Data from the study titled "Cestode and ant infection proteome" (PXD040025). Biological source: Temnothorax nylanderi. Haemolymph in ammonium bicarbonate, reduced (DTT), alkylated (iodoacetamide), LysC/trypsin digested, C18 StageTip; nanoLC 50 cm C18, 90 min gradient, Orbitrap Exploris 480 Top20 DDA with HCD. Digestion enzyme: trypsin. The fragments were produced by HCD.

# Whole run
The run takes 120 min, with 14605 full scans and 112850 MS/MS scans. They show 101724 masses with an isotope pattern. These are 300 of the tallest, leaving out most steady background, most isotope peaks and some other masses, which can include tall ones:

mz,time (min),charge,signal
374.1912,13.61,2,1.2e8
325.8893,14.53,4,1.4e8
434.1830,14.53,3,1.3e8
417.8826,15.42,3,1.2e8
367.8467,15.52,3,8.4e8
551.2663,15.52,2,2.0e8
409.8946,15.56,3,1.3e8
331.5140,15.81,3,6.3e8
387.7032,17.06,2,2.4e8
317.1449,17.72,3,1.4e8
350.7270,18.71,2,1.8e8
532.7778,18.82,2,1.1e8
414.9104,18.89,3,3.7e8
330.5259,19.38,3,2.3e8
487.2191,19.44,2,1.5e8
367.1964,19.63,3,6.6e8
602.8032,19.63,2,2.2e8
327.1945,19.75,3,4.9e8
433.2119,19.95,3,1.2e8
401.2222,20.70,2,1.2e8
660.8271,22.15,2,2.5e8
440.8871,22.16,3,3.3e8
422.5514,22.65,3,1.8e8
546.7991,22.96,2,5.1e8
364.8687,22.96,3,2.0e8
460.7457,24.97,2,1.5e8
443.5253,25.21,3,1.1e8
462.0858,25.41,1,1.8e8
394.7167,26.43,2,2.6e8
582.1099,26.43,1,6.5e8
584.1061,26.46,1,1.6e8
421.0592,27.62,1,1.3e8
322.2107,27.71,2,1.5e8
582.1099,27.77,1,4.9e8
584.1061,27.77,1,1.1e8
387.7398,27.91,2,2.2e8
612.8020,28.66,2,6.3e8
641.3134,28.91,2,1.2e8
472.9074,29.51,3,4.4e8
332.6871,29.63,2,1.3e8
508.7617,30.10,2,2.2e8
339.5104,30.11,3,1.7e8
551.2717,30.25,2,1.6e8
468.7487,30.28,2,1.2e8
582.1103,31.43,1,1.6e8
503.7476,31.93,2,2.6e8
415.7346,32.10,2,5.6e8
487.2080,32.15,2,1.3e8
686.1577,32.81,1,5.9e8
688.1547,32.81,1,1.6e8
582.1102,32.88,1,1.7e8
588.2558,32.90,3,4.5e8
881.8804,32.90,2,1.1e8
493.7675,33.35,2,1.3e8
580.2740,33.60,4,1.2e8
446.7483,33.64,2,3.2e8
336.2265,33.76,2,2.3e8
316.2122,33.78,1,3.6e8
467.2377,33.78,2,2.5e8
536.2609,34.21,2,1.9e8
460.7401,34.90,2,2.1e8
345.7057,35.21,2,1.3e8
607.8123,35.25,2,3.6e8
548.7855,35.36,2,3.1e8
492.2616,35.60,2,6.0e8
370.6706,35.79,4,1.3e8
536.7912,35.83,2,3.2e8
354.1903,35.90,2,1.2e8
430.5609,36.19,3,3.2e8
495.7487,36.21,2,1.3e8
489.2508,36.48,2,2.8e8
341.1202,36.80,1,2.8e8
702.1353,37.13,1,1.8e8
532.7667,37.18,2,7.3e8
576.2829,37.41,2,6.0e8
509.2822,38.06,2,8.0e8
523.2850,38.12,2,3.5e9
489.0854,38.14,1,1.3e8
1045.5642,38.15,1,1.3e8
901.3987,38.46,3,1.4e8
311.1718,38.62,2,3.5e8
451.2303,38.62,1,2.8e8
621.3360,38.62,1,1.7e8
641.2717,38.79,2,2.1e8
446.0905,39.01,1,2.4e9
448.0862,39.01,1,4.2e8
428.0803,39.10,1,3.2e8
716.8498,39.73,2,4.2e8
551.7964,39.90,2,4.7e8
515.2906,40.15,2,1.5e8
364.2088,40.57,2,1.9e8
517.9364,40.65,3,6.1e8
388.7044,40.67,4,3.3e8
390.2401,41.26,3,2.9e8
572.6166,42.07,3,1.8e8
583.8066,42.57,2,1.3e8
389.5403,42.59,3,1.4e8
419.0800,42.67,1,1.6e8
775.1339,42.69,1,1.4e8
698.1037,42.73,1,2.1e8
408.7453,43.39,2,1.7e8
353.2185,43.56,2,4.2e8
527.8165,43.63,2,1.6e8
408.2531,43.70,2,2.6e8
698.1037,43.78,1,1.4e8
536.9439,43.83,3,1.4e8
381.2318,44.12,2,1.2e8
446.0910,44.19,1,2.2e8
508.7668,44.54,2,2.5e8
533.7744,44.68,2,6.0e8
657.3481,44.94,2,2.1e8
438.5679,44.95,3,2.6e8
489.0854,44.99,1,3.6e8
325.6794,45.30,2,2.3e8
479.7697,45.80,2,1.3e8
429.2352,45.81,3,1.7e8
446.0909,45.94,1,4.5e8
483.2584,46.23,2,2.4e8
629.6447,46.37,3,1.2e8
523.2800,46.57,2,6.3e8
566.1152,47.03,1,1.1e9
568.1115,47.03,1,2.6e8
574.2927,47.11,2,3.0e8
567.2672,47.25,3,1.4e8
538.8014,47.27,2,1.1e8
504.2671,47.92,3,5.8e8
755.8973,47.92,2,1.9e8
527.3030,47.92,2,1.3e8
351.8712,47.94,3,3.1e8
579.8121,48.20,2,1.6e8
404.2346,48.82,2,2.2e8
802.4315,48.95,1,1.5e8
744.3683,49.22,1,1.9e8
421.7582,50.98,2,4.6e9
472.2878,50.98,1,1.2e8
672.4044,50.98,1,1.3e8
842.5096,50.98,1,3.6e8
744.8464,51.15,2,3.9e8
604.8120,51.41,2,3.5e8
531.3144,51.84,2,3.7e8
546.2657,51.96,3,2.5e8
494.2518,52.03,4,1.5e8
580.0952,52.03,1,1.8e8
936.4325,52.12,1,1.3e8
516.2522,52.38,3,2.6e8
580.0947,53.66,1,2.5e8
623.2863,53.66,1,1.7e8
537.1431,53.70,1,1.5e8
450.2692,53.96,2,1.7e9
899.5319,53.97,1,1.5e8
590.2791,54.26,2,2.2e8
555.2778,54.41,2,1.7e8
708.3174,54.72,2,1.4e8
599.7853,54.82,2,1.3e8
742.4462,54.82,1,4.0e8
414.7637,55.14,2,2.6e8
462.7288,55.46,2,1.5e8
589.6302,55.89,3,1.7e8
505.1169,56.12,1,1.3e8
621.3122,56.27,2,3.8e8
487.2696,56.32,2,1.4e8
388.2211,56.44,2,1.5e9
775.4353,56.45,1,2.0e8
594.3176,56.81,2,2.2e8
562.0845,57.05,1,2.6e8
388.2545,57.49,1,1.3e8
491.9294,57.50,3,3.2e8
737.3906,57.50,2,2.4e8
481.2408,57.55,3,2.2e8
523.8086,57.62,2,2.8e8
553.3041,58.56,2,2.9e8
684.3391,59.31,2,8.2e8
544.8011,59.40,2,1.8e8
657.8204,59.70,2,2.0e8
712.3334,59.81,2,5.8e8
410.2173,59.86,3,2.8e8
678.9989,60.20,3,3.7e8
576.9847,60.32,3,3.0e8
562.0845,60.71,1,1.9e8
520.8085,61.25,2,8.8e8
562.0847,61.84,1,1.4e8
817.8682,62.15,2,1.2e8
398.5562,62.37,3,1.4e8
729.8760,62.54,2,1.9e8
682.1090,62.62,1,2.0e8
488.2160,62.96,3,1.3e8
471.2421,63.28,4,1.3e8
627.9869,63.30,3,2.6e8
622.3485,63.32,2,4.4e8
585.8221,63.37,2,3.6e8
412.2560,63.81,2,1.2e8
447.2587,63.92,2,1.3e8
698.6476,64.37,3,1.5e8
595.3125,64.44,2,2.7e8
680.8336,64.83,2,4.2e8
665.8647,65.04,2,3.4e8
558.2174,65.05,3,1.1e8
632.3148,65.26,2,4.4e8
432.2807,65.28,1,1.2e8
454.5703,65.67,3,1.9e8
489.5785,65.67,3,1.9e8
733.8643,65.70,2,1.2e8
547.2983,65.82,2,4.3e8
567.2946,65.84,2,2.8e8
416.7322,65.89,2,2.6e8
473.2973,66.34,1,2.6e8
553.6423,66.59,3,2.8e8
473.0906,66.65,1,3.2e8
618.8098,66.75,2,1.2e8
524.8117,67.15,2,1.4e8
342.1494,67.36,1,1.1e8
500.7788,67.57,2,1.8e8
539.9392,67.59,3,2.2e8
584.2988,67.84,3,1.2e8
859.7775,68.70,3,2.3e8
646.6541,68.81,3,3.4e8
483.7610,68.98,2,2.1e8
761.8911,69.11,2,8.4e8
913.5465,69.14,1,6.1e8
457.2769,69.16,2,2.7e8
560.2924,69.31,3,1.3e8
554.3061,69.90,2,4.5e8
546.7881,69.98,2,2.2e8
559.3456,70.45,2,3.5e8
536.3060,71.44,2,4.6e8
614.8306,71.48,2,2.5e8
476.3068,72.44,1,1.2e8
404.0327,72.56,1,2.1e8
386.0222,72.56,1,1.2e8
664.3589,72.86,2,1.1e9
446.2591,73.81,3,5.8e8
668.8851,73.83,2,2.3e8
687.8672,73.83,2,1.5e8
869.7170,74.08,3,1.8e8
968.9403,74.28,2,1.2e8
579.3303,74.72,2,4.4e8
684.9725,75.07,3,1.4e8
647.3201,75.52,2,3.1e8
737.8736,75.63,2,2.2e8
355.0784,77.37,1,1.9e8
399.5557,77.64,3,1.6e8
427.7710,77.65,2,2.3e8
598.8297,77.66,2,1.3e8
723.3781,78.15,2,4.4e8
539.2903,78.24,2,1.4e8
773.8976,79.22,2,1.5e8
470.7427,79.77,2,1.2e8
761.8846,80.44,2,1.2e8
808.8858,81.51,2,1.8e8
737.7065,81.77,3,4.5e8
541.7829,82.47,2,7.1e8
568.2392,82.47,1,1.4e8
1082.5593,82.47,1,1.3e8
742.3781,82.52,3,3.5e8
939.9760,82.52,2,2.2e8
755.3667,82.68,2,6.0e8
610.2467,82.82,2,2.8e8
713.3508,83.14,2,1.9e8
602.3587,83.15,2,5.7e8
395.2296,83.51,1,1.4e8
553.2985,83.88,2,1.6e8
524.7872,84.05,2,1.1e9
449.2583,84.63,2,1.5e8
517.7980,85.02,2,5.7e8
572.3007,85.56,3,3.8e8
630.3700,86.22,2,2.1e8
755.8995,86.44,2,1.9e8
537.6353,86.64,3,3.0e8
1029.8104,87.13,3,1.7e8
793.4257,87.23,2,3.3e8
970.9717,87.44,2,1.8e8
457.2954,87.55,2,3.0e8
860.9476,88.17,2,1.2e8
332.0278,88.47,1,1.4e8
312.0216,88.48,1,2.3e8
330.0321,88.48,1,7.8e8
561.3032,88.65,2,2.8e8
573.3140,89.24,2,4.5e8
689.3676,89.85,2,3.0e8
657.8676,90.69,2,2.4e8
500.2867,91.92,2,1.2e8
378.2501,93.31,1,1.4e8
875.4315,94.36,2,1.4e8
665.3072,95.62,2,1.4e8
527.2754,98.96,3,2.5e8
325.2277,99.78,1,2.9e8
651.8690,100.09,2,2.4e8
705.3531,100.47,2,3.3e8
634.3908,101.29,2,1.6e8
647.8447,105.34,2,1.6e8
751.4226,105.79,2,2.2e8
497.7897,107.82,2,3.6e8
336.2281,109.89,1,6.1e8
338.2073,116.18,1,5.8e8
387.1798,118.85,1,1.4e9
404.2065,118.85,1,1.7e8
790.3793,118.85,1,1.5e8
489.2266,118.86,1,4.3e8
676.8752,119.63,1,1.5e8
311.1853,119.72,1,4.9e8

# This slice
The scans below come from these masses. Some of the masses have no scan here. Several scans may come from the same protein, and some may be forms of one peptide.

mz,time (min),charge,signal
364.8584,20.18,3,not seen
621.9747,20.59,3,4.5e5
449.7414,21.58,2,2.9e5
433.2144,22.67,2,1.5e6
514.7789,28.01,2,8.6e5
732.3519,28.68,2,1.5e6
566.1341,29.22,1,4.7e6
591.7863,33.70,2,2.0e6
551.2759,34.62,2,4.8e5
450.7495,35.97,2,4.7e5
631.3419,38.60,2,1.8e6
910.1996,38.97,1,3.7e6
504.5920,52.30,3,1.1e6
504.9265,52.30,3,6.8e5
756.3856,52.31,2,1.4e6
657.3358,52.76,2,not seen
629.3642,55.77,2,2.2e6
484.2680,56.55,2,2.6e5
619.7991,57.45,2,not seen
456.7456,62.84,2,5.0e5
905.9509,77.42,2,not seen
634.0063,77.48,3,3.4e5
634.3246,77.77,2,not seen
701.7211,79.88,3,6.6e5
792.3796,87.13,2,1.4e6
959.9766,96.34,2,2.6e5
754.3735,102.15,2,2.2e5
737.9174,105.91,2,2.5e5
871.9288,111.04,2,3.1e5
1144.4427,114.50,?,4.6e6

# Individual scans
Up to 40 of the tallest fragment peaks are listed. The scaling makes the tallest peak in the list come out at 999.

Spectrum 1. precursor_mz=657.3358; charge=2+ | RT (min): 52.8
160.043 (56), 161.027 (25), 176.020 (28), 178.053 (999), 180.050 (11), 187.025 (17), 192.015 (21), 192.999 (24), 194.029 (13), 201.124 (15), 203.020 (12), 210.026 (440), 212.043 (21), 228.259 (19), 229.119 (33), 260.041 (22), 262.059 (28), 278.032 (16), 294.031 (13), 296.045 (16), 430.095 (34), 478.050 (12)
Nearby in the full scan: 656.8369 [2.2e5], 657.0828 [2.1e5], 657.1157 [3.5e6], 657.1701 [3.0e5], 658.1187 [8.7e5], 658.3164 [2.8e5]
Proposed sequence: not identified

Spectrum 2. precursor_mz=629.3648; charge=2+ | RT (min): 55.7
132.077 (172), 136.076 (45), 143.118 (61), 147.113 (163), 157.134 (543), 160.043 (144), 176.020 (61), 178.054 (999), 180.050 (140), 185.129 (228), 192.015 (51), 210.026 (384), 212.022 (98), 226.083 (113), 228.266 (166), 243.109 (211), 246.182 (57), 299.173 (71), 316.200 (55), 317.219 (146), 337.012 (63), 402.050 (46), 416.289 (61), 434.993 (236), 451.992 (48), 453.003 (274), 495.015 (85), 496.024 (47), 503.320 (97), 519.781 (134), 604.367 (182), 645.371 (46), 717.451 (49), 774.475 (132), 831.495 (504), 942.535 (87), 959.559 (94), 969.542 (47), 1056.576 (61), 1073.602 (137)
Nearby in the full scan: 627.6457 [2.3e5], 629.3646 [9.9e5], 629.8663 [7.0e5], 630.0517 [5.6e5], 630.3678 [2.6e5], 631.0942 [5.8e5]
Proposed sequence: AINQGGLTSVAVK
Confidence in the match: 99%
Alternatives: -
From: Alpha-actinin, sarcomeric (DBV15_06621, A0A4S2KPA6, Temnothorax longispinosus)
Interpreted peaks:
147.113 y1
157.134 a2
185.129 b2
243.109 internal NQ
246.182 y2
299.173 b3
317.219 y3
416.289 y4
503.320 y5
604.367 y6
717.451 y7
774.475 y8
831.495 y9
942.535 y10-NH3
959.559 y10
1056.576 y11-NH3
1073.602 y11

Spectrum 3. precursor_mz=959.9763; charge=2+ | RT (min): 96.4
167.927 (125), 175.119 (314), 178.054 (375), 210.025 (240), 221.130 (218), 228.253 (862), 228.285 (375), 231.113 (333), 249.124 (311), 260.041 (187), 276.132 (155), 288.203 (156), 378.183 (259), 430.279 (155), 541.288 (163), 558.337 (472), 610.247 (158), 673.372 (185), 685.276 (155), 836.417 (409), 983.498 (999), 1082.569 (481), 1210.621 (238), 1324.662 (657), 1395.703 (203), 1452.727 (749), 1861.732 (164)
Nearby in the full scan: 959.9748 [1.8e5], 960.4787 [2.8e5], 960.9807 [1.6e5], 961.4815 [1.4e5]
Proposed sequence: FTFAGANQVFYDQAAIR
Confidence in the match: 99%
Alternatives: -
From: ATP synthase F(1) complex subunit delta, mitochondrial (LOC112466823, A0A6J1RDQ2, Temnothorax curvispinosus)
Interpreted peaks:
175.119 y1
221.130 a2
231.113 b2-H2O
249.124 b2
288.203 y2
378.183 b3-H2O
430.279 y4
558.337 y5
673.372 y6
836.417 y7
983.498 y8
1082.569 y9
1210.621 y10
1324.662 y11
1395.703 y12
1452.727 y13

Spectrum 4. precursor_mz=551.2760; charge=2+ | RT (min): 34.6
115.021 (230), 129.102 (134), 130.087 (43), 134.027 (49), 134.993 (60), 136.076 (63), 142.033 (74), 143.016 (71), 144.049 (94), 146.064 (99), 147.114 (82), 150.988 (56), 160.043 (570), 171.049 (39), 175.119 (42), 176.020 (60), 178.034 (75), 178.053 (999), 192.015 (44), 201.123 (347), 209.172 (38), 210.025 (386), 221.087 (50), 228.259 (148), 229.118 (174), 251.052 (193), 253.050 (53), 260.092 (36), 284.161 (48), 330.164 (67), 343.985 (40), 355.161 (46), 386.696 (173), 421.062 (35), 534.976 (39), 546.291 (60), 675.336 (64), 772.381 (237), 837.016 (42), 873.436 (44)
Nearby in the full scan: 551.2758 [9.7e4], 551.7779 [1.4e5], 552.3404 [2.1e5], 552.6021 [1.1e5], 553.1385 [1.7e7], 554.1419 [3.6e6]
Proposed sequence: DLTPEQAAEK
Confidence in the match: 99%
Alternatives: -
From: Alpha-actinin, sarcomeric (DBV15_06621, A0A4S2KPA6, Temnothorax longispinosus)
Interpreted peaks:
129.102 y1-H2O
130.087 y1-NH3
147.114 y1
201.123 a2
229.118 b2
330.164 b3
355.161 internal PEQ
386.696 y7++
546.291 y5
675.336 y6
772.381 y7
873.436 y8

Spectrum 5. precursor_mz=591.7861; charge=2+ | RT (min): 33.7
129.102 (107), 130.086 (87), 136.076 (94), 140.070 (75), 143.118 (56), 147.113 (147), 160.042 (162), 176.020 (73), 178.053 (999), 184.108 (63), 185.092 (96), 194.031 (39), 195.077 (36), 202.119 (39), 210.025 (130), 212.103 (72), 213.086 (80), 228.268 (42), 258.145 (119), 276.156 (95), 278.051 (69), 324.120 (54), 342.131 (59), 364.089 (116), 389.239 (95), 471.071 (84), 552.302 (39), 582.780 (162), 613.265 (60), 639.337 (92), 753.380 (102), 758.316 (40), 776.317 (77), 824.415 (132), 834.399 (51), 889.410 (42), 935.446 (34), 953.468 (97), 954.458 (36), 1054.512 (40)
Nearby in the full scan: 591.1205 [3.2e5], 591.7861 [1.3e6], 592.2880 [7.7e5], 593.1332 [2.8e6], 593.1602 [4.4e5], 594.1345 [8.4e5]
Proposed sequence: QTEANSYLEK
Confidence in the match: 99%
Alternatives: -
From: Alpha-actinin, sarcomeric (DBV15_06621, A0A4S2KPA6, Temnothorax longispinosus)
Interpreted peaks:
129.102 y1-H2O
130.086 y1-NH3
136.076 imm(Y)
147.113 y1
202.119 a2
212.103 b2-H2O
213.086 b2-NH3
258.145 y2-H2O
276.156 y2
342.131 b3-NH3
389.239 y3
552.302 y4
582.780 p-H2O++
613.265 b6-H2O
639.337 y5
753.380 y6
776.317 b7-H2O
824.415 y7
889.410 b8-H2O
935.446 y8-H2O
953.468 y8
1054.512 y9

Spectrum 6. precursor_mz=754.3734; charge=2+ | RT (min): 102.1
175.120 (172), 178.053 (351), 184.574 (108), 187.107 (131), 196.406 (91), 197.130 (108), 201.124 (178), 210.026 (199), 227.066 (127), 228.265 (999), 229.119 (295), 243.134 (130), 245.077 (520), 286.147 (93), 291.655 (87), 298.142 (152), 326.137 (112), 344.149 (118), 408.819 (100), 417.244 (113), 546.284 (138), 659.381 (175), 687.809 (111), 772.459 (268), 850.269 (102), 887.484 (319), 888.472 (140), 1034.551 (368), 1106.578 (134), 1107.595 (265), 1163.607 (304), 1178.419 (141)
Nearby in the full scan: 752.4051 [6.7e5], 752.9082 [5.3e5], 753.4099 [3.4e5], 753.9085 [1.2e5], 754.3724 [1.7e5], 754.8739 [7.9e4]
Proposed sequence: EDVEFDLIELER as its M+1 isotope
Confidence in the match: 99%
Alternatives: -
From: Hemocyte protein-glutamine gamma-glutamyltransferase (DBV15_00488, A0A4S2JQ48, Temnothorax longispinosus)
Interpreted peaks:
175.120 y1
201.124 internal VE-CO
227.066 b2-H2O
229.119 internal VE
243.134 internal IE
245.077 b2
286.147 y2-H2O
326.137 b3-H2O
344.149 b3
417.244 y3
546.284 y4
659.381 y5
772.459 y6
887.484 y7
1034.551 y8
1163.607 y9

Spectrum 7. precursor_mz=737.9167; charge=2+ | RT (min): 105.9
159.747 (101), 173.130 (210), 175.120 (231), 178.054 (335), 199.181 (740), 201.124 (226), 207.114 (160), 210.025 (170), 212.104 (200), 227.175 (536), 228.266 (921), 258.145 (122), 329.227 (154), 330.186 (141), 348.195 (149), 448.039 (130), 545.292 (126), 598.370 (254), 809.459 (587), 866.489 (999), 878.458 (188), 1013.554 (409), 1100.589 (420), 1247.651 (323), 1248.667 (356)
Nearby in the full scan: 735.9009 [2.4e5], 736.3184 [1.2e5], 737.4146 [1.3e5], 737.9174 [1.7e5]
Proposed sequence: LLFSFGPNPNVLR as its M+1 isotope
Confidence in the match: 99%
Alternatives: -
From: Hemocyte protein-glutamine gamma-glutamyltransferase (DBV15_00488, A0A4S2JQ48, Temnothorax longispinosus)
Interpreted peaks:
175.120 y1
199.181 a2
212.104 internal PN
227.175 b2
348.195 y6-NH3++
598.370 y5
809.459 y7
866.489 y8
1013.554 y9
1100.589 y10
1247.651 y11

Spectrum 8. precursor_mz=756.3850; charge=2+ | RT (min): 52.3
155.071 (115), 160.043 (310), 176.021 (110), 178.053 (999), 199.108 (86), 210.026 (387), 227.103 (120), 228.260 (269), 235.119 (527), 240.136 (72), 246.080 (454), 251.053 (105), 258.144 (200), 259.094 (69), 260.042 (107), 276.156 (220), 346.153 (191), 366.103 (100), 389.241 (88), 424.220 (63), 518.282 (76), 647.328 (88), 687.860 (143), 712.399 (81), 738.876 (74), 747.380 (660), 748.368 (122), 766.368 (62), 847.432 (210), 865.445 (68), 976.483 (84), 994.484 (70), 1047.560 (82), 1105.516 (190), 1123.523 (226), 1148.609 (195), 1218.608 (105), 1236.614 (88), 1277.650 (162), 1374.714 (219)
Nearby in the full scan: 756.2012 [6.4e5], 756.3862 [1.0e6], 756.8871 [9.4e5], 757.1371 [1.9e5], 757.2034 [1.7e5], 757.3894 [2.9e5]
Proposed sequence: HPETSLTVEEIEK
Confidence in the match: 99%
Alternatives: -
From: Alpha-actinin, sarcomeric (DBV15_06621, A0A4S2KPA6, Temnothorax longispinosus)
Interpreted peaks:
199.108 internal PE-CO
227.103 internal PE
235.119 b2
258.144 y2-H2O
259.094 internal EE
276.156 y2
346.153 b3-H2O
389.241 y3
424.220 y7++
518.282 y4
647.328 y5
687.860 y12++
747.380 p-H2O++
748.368 b7-H2O
766.368 b7
847.432 y7
865.445 b8
976.483 b9-H2O
994.484 b9
1047.560 y9
1105.516 b10-H2O
1123.523 b10
1148.609 y10
1218.608 b11-H2O
1236.614 b11
1277.650 y11
1374.714 y12

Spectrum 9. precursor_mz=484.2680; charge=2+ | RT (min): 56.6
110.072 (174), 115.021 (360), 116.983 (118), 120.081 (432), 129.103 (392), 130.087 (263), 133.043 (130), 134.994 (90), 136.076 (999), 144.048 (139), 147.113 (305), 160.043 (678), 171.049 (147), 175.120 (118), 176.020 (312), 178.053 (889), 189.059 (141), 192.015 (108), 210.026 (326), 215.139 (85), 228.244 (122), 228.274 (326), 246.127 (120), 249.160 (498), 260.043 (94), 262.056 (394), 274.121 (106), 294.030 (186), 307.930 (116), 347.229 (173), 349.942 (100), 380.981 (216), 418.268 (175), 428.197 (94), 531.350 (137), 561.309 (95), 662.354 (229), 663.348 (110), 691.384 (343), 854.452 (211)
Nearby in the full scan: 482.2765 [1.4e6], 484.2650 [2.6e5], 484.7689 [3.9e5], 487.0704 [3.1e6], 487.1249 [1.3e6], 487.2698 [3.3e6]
Proposed sequence: LYC(+57.02)IATVK
Confidence in the match: 99%
Alternatives: -
From: Hemocyte protein-glutamine gamma-glutamyltransferase (DBV15_00488, A0A4S2JQ48, Temnothorax longispinosus)
Interpreted peaks:
129.103 y1-H2O
130.087 y1-NH3
133.043 imm(C(cam))
136.076 imm(Y)
147.113 y1
249.160 a2
347.229 y3
418.268 y4
531.350 y5
691.384 y6
854.452 y7

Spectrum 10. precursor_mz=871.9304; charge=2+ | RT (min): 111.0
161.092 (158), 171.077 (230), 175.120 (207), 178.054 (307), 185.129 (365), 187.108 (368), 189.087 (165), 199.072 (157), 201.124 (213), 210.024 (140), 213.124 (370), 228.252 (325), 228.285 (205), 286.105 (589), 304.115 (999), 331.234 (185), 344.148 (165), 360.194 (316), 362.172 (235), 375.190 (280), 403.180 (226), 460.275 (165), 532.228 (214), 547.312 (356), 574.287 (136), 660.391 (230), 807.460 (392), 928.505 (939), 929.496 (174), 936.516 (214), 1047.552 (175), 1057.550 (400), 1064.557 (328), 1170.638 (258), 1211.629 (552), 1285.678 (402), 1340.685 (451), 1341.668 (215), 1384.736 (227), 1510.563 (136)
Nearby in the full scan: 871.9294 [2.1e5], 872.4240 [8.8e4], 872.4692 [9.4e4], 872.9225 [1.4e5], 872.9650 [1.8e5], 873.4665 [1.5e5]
Proposed sequence: STDVEFQEFLSEALK
Confidence in the match: 99%
Alternatives: -
From: Sepiapterin reductase (LOC112452217, A0A6J1PFC1, Temnothorax curvispinosus)
Interpreted peaks:
161.092 a2
171.077 b2-H2O
185.129 internal AL
189.087 b2
201.124 internal LS
286.105 b3-H2O
304.115 b3
331.234 y3
344.148 internal DVE
375.190 a4
403.180 b4
460.275 y4
532.228 b5
547.312 y5
660.391 y6
807.460 y7
936.516 y8
1047.552 y9-NH3
1064.557 y9
1211.629 y10
1340.685 y11

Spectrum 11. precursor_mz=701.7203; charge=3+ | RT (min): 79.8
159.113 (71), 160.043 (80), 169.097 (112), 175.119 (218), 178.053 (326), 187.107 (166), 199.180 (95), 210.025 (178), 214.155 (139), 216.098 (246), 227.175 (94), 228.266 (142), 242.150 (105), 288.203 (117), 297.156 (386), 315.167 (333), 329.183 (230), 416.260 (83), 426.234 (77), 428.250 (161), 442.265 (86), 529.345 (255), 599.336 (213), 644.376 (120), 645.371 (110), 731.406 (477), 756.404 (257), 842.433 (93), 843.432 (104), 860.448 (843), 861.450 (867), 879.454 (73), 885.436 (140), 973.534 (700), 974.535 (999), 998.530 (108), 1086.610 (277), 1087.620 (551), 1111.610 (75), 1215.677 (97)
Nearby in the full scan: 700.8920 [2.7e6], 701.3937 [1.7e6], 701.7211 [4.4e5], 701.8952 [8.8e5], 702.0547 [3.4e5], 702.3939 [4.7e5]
Proposed sequence: PAEKPEQVLLIEPQNELR
Confidence in the match: 99%
Alternatives: -
From: Vesicle-associated membrane protein-associated protein B (LOC112459095, A0A6J1QDL0, Temnothorax curvispinosus)
Interpreted peaks:
169.097 b2
175.119 y1
288.203 y2
329.183 internal AEK
426.234 b4
756.404 y6
861.450 b8-H2O
879.454 b8
885.436 y7
974.535 b9-H2O
998.530 y8
1087.620 b10-H2O
1111.610 y9

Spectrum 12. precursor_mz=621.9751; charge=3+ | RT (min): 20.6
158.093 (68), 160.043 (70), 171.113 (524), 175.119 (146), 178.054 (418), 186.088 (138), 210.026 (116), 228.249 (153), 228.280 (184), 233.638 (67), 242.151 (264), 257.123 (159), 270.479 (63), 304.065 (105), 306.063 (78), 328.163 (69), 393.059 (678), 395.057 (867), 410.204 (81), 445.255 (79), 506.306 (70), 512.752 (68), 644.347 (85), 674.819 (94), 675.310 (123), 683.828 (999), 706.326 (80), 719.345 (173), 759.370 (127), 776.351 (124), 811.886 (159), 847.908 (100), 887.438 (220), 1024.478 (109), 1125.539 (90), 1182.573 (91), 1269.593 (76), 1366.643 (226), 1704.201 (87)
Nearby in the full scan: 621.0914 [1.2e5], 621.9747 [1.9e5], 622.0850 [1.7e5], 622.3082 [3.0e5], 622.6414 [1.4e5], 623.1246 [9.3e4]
Proposed sequence: VAAANAPSGTHQDAQQAAR
Confidence in the match: 99%
Alternatives: -
From: long-chain-fatty-acid--CoA ligase (LOC112466850, A0A6J1RDK6, Temnothorax curvispinosus)
Interpreted peaks:
158.093 y1-NH3
171.113 b2
175.119 y1
186.088 internal AN
242.151 b3
257.123 internal QQ
328.163 internal AQQ
410.204 b5-NH3
445.255 y4
512.752 y9++
644.347 y6
674.819 y13-H2O++
675.310 y13-NH3++
683.828 y13++
719.345 y14++
759.370 y7
811.886 y16++
887.438 y8
1125.539 y10
1182.573 y11
1269.593 y12
1366.643 y13

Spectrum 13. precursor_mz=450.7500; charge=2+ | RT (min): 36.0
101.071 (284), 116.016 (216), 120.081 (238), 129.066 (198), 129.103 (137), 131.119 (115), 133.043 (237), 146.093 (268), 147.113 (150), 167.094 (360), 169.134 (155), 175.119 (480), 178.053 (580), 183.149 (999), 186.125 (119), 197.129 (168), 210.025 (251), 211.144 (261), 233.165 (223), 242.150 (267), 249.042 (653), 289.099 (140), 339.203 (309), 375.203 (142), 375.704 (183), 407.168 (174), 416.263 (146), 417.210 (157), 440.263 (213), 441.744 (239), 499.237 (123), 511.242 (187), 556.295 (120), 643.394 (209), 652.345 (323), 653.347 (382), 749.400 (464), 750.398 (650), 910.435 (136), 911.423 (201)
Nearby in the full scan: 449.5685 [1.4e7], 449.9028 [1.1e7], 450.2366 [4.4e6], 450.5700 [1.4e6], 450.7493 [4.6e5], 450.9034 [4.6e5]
Proposed sequence: QENLQLR
Confidence in the match: 45%
Alternatives: -
From: Vesicle-associated membrane protein-associated protein B (LOC112459095, A0A6J1QDL0, Temnothorax curvispinosus), if the peptide is right
Interpreted peaks:
101.071 a1
175.119 y1
416.263 y3
441.744 p-H2O++
643.394 y5

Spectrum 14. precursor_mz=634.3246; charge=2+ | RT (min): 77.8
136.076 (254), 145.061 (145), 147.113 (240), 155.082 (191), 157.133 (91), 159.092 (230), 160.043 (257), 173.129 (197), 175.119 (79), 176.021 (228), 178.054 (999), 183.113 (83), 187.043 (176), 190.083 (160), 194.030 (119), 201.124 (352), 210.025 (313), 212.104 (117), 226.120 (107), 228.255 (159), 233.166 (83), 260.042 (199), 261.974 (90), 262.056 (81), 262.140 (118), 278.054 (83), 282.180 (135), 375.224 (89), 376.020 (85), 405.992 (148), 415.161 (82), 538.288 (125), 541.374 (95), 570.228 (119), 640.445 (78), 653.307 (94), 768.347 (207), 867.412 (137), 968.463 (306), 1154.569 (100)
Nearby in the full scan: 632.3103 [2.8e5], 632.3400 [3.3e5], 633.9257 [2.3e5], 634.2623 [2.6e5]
Proposed sequence: LSVTVN(+0.98)DYLDK
Confidence in the match: 99%
Alternatives: -
From: Hemocyte protein-glutamine gamma-glutamyltransferase (DBV15_00488, A0A4S2JQ48, Temnothorax longispinosus)
Interpreted peaks:
136.076 imm(Y)
147.113 y1
173.129 a2
183.113 b2-H2O
201.124 b2
262.140 y2
282.180 b3-H2O
375.224 y3
538.288 y4
653.307 y5
768.347 y6
867.412 y7
968.463 y8
1154.569 y10

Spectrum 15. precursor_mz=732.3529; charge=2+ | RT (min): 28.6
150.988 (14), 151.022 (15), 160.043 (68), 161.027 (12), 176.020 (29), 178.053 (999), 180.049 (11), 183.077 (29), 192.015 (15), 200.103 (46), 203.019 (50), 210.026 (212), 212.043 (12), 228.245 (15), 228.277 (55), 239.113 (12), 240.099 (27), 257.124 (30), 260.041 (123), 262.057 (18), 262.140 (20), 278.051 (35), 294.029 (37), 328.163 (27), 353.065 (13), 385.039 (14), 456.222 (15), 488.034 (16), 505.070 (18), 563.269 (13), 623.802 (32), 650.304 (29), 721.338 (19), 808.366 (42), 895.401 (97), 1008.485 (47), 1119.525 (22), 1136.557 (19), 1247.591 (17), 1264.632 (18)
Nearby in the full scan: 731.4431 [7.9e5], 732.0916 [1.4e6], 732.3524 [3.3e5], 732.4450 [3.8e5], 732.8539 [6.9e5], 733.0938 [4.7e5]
Proposed sequence: AQQQLSSASSDVDK
Confidence in the match: 99%
Alternatives: -
From: ATP synthase F(1) complex subunit delta, mitochondrial (LOC112466823, A0A6J1RDQ2, Temnothorax curvispinosus)
Interpreted peaks:
183.077 b2-NH3
200.103 b2
262.140 y2
328.163 b3
456.222 b4
563.269 y5
623.802 y12-H2O++
650.304 y6
721.338 y7
808.366 y8
895.401 y9
1008.485 y10
1119.525 y11-NH3
1247.591 y12-NH3

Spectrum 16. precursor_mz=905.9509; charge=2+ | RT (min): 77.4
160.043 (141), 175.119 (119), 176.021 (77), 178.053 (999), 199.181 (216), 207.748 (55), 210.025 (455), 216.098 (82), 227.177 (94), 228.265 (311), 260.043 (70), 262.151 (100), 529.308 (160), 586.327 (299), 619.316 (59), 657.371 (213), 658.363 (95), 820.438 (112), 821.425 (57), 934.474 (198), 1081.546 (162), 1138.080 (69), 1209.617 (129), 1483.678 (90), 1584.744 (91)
Proposed sequence: ILTNC(+57.02)QFNYAGPGLSR
Confidence in the match: 99%
Alternatives: -
From: Hemocyte protein-glutamine gamma-glutamyltransferase (DBV15_00488, A0A4S2JQ48, Temnothorax longispinosus)
Interpreted peaks:
175.119 y1
199.181 a2
216.098 internal TN
227.177 b2
262.151 y2
529.308 y5
586.327 y6
657.371 y7
820.438 y8
934.474 y9
1081.546 y10
1209.617 y11
1483.678 y13
1584.744 y14

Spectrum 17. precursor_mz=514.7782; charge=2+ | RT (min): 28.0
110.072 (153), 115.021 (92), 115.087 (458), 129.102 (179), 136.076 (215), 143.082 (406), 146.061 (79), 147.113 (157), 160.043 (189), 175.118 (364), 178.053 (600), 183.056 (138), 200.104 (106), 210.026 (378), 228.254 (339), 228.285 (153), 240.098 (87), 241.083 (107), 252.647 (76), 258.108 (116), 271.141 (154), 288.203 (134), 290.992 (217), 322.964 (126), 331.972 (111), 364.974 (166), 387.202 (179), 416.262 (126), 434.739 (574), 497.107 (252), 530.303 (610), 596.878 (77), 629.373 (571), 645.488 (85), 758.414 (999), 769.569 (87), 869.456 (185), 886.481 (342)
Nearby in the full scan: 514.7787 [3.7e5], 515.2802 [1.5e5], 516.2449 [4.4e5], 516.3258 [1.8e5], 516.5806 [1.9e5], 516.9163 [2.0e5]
Proposed sequence: AAQEVNQLR
Confidence in the match: 99%
Alternatives: -
From: Vesicle-associated membrane protein-associated protein B (LOC112459095, A0A6J1QDL0, Temnothorax curvispinosus)
Interpreted peaks:
115.087 a2
143.082 b2
175.118 y1
200.104 internal AQ
240.098 internal QE-H2O
258.108 internal QE
271.141 b3
288.203 y2
416.262 y3
434.739 y7-H2O++
530.303 y4
629.373 y5
758.414 y6
869.456 y7-NH3
886.481 y7

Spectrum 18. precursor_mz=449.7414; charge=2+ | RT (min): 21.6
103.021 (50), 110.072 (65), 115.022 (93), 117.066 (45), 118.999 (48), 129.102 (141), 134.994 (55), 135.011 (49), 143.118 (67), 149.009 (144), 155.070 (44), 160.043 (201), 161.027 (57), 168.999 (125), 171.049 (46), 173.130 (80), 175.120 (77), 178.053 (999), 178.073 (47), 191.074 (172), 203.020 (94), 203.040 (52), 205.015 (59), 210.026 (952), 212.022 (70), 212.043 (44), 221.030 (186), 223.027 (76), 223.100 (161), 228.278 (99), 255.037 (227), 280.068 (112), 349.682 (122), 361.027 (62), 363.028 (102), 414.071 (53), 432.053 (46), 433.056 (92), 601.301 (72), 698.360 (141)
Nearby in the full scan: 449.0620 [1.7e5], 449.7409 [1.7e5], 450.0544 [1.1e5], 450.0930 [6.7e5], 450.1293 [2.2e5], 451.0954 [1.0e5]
Proposed sequence: ISPNNPTR
Confidence in the match: 90%
Alternatives: -
From: long-chain-fatty-acid--CoA ligase (LOC112466850, A0A6J1RDK6, Temnothorax curvispinosus)
Interpreted peaks:
173.130 a2
175.120 y1
349.682 y6++
601.301 y5
698.360 y6

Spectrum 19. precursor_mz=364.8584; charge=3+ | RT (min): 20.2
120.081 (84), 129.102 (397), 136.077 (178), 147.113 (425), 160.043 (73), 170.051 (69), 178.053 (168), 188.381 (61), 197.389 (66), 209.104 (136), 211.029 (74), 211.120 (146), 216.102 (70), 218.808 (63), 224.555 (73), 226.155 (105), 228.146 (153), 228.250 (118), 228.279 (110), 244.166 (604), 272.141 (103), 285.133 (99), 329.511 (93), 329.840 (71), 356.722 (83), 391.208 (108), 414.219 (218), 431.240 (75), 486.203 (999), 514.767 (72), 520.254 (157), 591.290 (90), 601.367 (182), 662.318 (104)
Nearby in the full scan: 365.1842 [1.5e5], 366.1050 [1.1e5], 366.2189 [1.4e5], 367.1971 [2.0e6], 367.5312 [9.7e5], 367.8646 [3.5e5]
Proposed sequence: ARYEAAHFK
Confidence in the match: 99%
Alternatives: -
From: Alpha-actinin, sarcomeric (DBV15_06621, A0A4S2KPA6, Temnothorax longispinosus)
Interpreted peaks:
120.081 imm(F)
129.102 y1-H2O
136.077 imm(Y)
147.113 y1
211.120 b2-NH3
228.146 b2
391.208 b3
414.219 y3-NH3
431.240 y3
520.254 b4
591.290 b5
662.318 b6

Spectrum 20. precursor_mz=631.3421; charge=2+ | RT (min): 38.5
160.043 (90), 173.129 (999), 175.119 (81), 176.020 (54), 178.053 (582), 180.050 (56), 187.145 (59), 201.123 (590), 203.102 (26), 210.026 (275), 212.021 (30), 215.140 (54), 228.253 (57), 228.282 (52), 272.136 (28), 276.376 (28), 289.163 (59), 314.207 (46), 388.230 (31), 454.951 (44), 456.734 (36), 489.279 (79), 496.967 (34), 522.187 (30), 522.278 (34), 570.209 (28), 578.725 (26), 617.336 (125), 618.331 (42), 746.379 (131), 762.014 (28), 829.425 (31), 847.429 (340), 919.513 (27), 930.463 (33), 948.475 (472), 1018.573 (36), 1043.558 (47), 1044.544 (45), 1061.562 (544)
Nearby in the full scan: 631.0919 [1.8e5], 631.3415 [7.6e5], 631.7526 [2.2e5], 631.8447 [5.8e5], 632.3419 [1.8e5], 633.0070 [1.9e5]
Proposed sequence: TVLTTEQTVNR
Confidence in the match: 99%
Alternatives: -
From: Sepiapterin reductase (LOC112452217, A0A6J1PFC1, Temnothorax curvispinosus)
Interpreted peaks:
173.129 a2
175.119 y1
187.145 internal LT-CO
201.123 b2
203.102 internal TT
215.140 internal LT
272.136 y2-NH3
289.163 y2
314.207 b3
388.230 y3
489.279 y4
522.278 y9-H2O++
617.336 y5
746.379 y6
829.425 y7-H2O
847.429 y7
930.463 y8-H2O
948.475 y8
1043.558 y9-H2O
1061.562 y9

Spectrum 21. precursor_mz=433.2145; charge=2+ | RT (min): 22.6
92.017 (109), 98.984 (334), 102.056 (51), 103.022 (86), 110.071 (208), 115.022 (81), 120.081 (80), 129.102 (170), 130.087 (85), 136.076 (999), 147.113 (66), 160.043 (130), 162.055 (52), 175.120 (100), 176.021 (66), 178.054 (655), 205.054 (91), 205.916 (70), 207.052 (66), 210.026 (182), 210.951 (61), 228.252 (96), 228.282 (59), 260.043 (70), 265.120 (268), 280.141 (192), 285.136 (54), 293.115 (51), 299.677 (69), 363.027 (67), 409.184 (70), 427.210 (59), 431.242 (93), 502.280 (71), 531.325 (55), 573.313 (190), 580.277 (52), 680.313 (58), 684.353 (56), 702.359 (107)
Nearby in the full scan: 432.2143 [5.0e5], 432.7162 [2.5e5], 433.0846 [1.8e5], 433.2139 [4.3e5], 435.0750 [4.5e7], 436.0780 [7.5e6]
Against scan 19, the neutral mass is about 227.14 Da lighter. The peaks in common include that scan's y1 and y3. Moved by the same mass: scan 19's b4 to 293.115 (b2 here).
Proposed sequence: YEAAHFK
Confidence in the match: 99%
Alternatives: -
From: Alpha-actinin, sarcomeric (DBV15_06621, A0A4S2KPA6, Temnothorax longispinosus)
Interpreted peaks:
102.056 imm(E)
110.071 imm(H)
120.081 imm(F)
129.102 y1-H2O
130.087 y1-NH3
136.076 imm(Y)
147.113 y1
265.120 a2
280.141 internal AAH
285.136 internal HF
293.115 b2
409.184 internal EAAH
427.210 internal AAHF
431.242 y3
502.280 y4
573.313 y5
684.353 y6-H2O
702.359 y6

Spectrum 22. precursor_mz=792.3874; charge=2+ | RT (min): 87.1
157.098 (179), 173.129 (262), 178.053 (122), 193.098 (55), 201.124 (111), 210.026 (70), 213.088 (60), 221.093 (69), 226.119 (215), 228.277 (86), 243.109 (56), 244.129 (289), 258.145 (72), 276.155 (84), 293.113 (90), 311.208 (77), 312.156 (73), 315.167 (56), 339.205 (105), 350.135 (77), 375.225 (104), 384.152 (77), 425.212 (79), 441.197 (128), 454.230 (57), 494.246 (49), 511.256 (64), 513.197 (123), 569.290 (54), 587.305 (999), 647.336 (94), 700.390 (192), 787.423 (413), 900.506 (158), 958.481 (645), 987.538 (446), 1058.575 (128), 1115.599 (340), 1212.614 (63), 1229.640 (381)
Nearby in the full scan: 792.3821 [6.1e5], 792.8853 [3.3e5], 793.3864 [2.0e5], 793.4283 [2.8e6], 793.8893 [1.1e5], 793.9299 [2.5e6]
Proposed sequence: YGYEIPVDALC(+57.02)QR
Confidence in the match: 55%
Alternatives: -
From: Alpha-actinin, sarcomeric (DBV15_06621, A0A4S2KPA6, Temnothorax longispinosus), if the peptide is right
Interpreted peaks:
193.098 a2
221.093 b2
384.152 b3
513.197 b4
647.336 y5
958.481 y8

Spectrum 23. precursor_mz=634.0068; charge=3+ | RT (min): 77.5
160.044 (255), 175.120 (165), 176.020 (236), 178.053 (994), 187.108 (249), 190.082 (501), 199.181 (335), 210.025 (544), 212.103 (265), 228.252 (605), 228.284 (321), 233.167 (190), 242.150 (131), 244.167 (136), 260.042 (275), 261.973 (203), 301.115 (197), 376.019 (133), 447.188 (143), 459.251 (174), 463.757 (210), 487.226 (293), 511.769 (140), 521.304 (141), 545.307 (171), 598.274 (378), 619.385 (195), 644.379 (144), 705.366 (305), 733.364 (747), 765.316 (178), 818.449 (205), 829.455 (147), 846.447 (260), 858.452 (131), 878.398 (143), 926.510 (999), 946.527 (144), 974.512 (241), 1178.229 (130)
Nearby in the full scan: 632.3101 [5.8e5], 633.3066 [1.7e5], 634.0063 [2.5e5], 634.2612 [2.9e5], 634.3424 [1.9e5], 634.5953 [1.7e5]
Proposed sequence: RASGDFVLQPNAVEQLR
Confidence in the match: 99%
Alternatives: -
From: Hemocyte protein-glutamine gamma-glutamyltransferase (DBV15_00488, A0A4S2JQ48, Temnothorax longispinosus)
Interpreted peaks:
175.120 y1
463.757 y8++
487.226 b5
545.307 y4
644.379 y5
705.366 a7
733.364 b7
818.449 a8
829.455 y7
846.447 b8
926.510 y8
974.512 b9

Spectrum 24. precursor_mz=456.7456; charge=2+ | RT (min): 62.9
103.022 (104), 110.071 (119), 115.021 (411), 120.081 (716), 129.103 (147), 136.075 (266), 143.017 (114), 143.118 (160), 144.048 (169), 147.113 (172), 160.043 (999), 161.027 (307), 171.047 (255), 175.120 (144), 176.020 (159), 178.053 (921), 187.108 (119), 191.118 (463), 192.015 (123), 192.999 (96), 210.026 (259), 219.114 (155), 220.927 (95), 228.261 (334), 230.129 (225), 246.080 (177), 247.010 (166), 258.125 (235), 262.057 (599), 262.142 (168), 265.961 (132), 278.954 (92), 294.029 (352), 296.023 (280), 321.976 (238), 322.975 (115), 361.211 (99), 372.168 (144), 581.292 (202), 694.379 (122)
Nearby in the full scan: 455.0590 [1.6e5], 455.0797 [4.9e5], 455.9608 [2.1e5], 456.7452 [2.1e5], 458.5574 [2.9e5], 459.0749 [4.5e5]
Proposed sequence: AFLGYVDK
Confidence in the match: 80%
Alternatives: -
From: long-chain-fatty-acid--CoA ligase (LOC112466850, A0A6J1RDK6, Temnothorax curvispinosus), if the peptide is right
Interpreted peaks:
120.081 imm(F)
129.103 y1-H2O
136.075 imm(Y)
147.113 y1
191.118 a2
219.114 b2
262.142 y2
361.211 y3
581.292 y5
694.379 y6

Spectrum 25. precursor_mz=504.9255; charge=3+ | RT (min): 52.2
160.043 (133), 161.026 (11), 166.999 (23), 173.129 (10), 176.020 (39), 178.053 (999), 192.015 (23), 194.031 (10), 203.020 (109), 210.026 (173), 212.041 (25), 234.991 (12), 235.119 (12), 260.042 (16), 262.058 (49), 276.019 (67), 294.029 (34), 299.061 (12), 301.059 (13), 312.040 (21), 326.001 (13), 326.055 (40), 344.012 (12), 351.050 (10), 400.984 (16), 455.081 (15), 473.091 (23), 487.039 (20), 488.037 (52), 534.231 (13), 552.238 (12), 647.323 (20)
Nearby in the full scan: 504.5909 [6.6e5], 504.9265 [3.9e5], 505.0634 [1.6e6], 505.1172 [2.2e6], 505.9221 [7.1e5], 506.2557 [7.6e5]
Proposed sequence: HPETSLTVEEIEK as its M+1 isotope
Confidence in the match: 60%
Alternatives: -
From: Alpha-actinin, sarcomeric (DBV15_06621, A0A4S2KPA6, Temnothorax longispinosus), if the peptide is right
Interpreted peaks:
235.119 b2
534.231 b5-H2O
552.238 b5
647.323 y5

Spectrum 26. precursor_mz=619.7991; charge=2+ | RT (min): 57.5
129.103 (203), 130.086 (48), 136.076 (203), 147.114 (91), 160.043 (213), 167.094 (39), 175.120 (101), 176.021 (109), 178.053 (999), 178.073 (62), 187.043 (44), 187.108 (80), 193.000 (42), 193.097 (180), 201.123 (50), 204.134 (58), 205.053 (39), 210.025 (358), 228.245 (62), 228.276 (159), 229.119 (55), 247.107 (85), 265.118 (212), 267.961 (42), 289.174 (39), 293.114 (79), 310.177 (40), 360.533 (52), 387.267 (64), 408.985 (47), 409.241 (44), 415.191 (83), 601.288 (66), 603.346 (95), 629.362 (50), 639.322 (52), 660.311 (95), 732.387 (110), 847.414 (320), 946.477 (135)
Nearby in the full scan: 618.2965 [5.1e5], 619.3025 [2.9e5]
Proposed sequence: EYVDETDIVR
Confidence in the match: 95%
Alternatives: -
From: Hemocyte protein-glutamine gamma-glutamyltransferase (DBV15_00488, A0A4S2JQ48, Temnothorax longispinosus)
Interpreted peaks:
136.076 imm(Y)
175.120 y1
265.118 a2
293.114 b2
387.267 y3
603.346 y5
732.387 y6
847.414 y7
946.477 y8

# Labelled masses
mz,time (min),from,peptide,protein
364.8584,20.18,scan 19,ARYEAAHFK,"Alpha-actinin, sarcomeric (A0A4S2KPA6)"
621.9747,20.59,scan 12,VAAANAPSGTHQDAQQAAR,long-chain-fatty-acid--CoA ligase (A0A6J1RDK6)
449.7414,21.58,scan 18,ISPNNPTR,long-chain-fatty-acid--CoA ligase (A0A6J1RDK6)
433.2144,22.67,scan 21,YEAAHFK,"Alpha-actinin, sarcomeric (A0A4S2KPA6)"
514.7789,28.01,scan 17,AAQEVNQLR,Vesicle-associated membrane protein-associated protein B (A0A6J1QDL0)
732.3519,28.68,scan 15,AQQQLSSASSDVDK,"ATP synthase F(1) complex subunit delta, mitochondrial (A0A6J1RDQ2)"
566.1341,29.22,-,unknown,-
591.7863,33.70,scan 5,QTEANSYLEK,"Alpha-actinin, sarcomeric (A0A4S2KPA6)"
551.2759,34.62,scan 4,DLTPEQAAEK,"Alpha-actinin, sarcomeric (A0A4S2KPA6)"
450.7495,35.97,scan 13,QENLQLR (only a guess),"Vesicle-associated membrane protein-associated protein B (A0A6J1QDL0), if the peptide is right"
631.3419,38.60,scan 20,TVLTTEQTVNR,Sepiapterin reductase (A0A6J1PFC1)
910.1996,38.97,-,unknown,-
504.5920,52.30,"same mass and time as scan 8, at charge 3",HPETSLTVEEIEK,"Alpha-actinin, sarcomeric (A0A4S2KPA6)"
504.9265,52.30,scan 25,HPETSLTVEEIEK as its M+1 isotope (uncertain),"Alpha-actinin, sarcomeric (A0A4S2KPA6), if the peptide is right"
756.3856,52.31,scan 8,HPETSLTVEEIEK,"Alpha-actinin, sarcomeric (A0A4S2KPA6)"
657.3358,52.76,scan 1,unknown,-
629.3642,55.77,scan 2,AINQGGLTSVAVK,"Alpha-actinin, sarcomeric (A0A4S2KPA6)"
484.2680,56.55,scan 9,LYC(+57.02)IATVK,Hemocyte protein-glutamine gamma-glutamyltransferase (A0A4S2JQ48)
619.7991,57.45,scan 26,EYVDETDIVR,Hemocyte protein-glutamine gamma-glutamyltransferase (A0A4S2JQ48)
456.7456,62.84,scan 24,AFLGYVDK (uncertain),"long-chain-fatty-acid--CoA ligase (A0A6J1RDK6), if the peptide is right"
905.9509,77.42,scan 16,ILTNC(+57.02)QFNYAGPGLSR,Hemocyte protein-glutamine gamma-glutamyltransferase (A0A4S2JQ48)
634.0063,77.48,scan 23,RASGDFVLQPNAVEQLR,Hemocyte protein-glutamine gamma-glutamyltransferase (A0A4S2JQ48)
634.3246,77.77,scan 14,LSVTVN(+0.98)DYLDK,Hemocyte protein-glutamine gamma-glutamyltransferase (A0A4S2JQ48)
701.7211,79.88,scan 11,PAEKPEQVLLIEPQNELR,Vesicle-associated membrane protein-associated protein B (A0A6J1QDL0)
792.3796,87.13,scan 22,YGYEIPVDALC(+57.02)QR (uncertain),"Alpha-actinin, sarcomeric (A0A4S2KPA6), if the peptide is right"
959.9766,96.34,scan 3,FTFAGANQVFYDQAAIR,"ATP synthase F(1) complex subunit delta, mitochondrial (A0A6J1RDQ2)"
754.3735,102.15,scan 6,EDVEFDLIELER as its M+1 isotope,Hemocyte protein-glutamine gamma-glutamyltransferase (A0A4S2JQ48)
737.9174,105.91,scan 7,LLFSFGPNPNVLR as its M+1 isotope,Hemocyte protein-glutamine gamma-glutamyltransferase (A0A4S2JQ48)
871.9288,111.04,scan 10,STDVEFQEFLSEALK,Sepiapterin reductase (A0A6J1PFC1)
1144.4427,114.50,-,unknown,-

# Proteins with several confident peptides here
- Scans 2, 4, 5, 8, 19 and 21: 6 peptides of Alpha-actinin, sarcomeric (DBV15_06621, A0A4S2KPA6, Temnothorax longispinosus). These scans cover residues 1617-1629, 1677-1685, 1755-1764, 1931-1940 and 1951-1963 of its 1966 residues. Scans 22 and 25 may belong here too.
- Scans 3 and 15: 2 peptides of ATP synthase F(1) complex subunit delta, mitochondrial (LOC112466823, A0A6J1RDQ2, Temnothorax curvispinosus). These scans cover residues 32-48 and 129-142 of its 160 residues.
- Scans 6, 7, 9, 14, 16, 23 and 26: 7 peptides of Hemocyte protein-glutamine gamma-glutamyltransferase (DBV15_00488, A0A4S2JQ48, Temnothorax longispinosus). These scans cover residues 462-484, 865-876, 920-947, 956-963 and 1009-1024 of its 1079 residues.
- Scans 10 and 20: 2 peptides of Sepiapterin reductase (LOC112452217, A0A6J1PFC1, Temnothorax curvispinosus). These scans cover residues 72-86 and 230-240 of its 262 residues.
- Scans 11 and 17: 2 peptides of Vesicle-associated membrane protein-associated protein B (LOC112459095, A0A6J1QDL0, Temnothorax curvispinosus). These scans cover residues 5-22 and 187-195 of its 264 residues. Scan 13 may belong here too.
- Scans 12 and 18: 2 peptides of long-chain-fatty-acid--CoA ligase (LOC112466850, A0A6J1RDK6, Temnothorax curvispinosus). These scans cover residues 422-440 and 930-937 of its 1121 residues. Scan 24 may belong here too.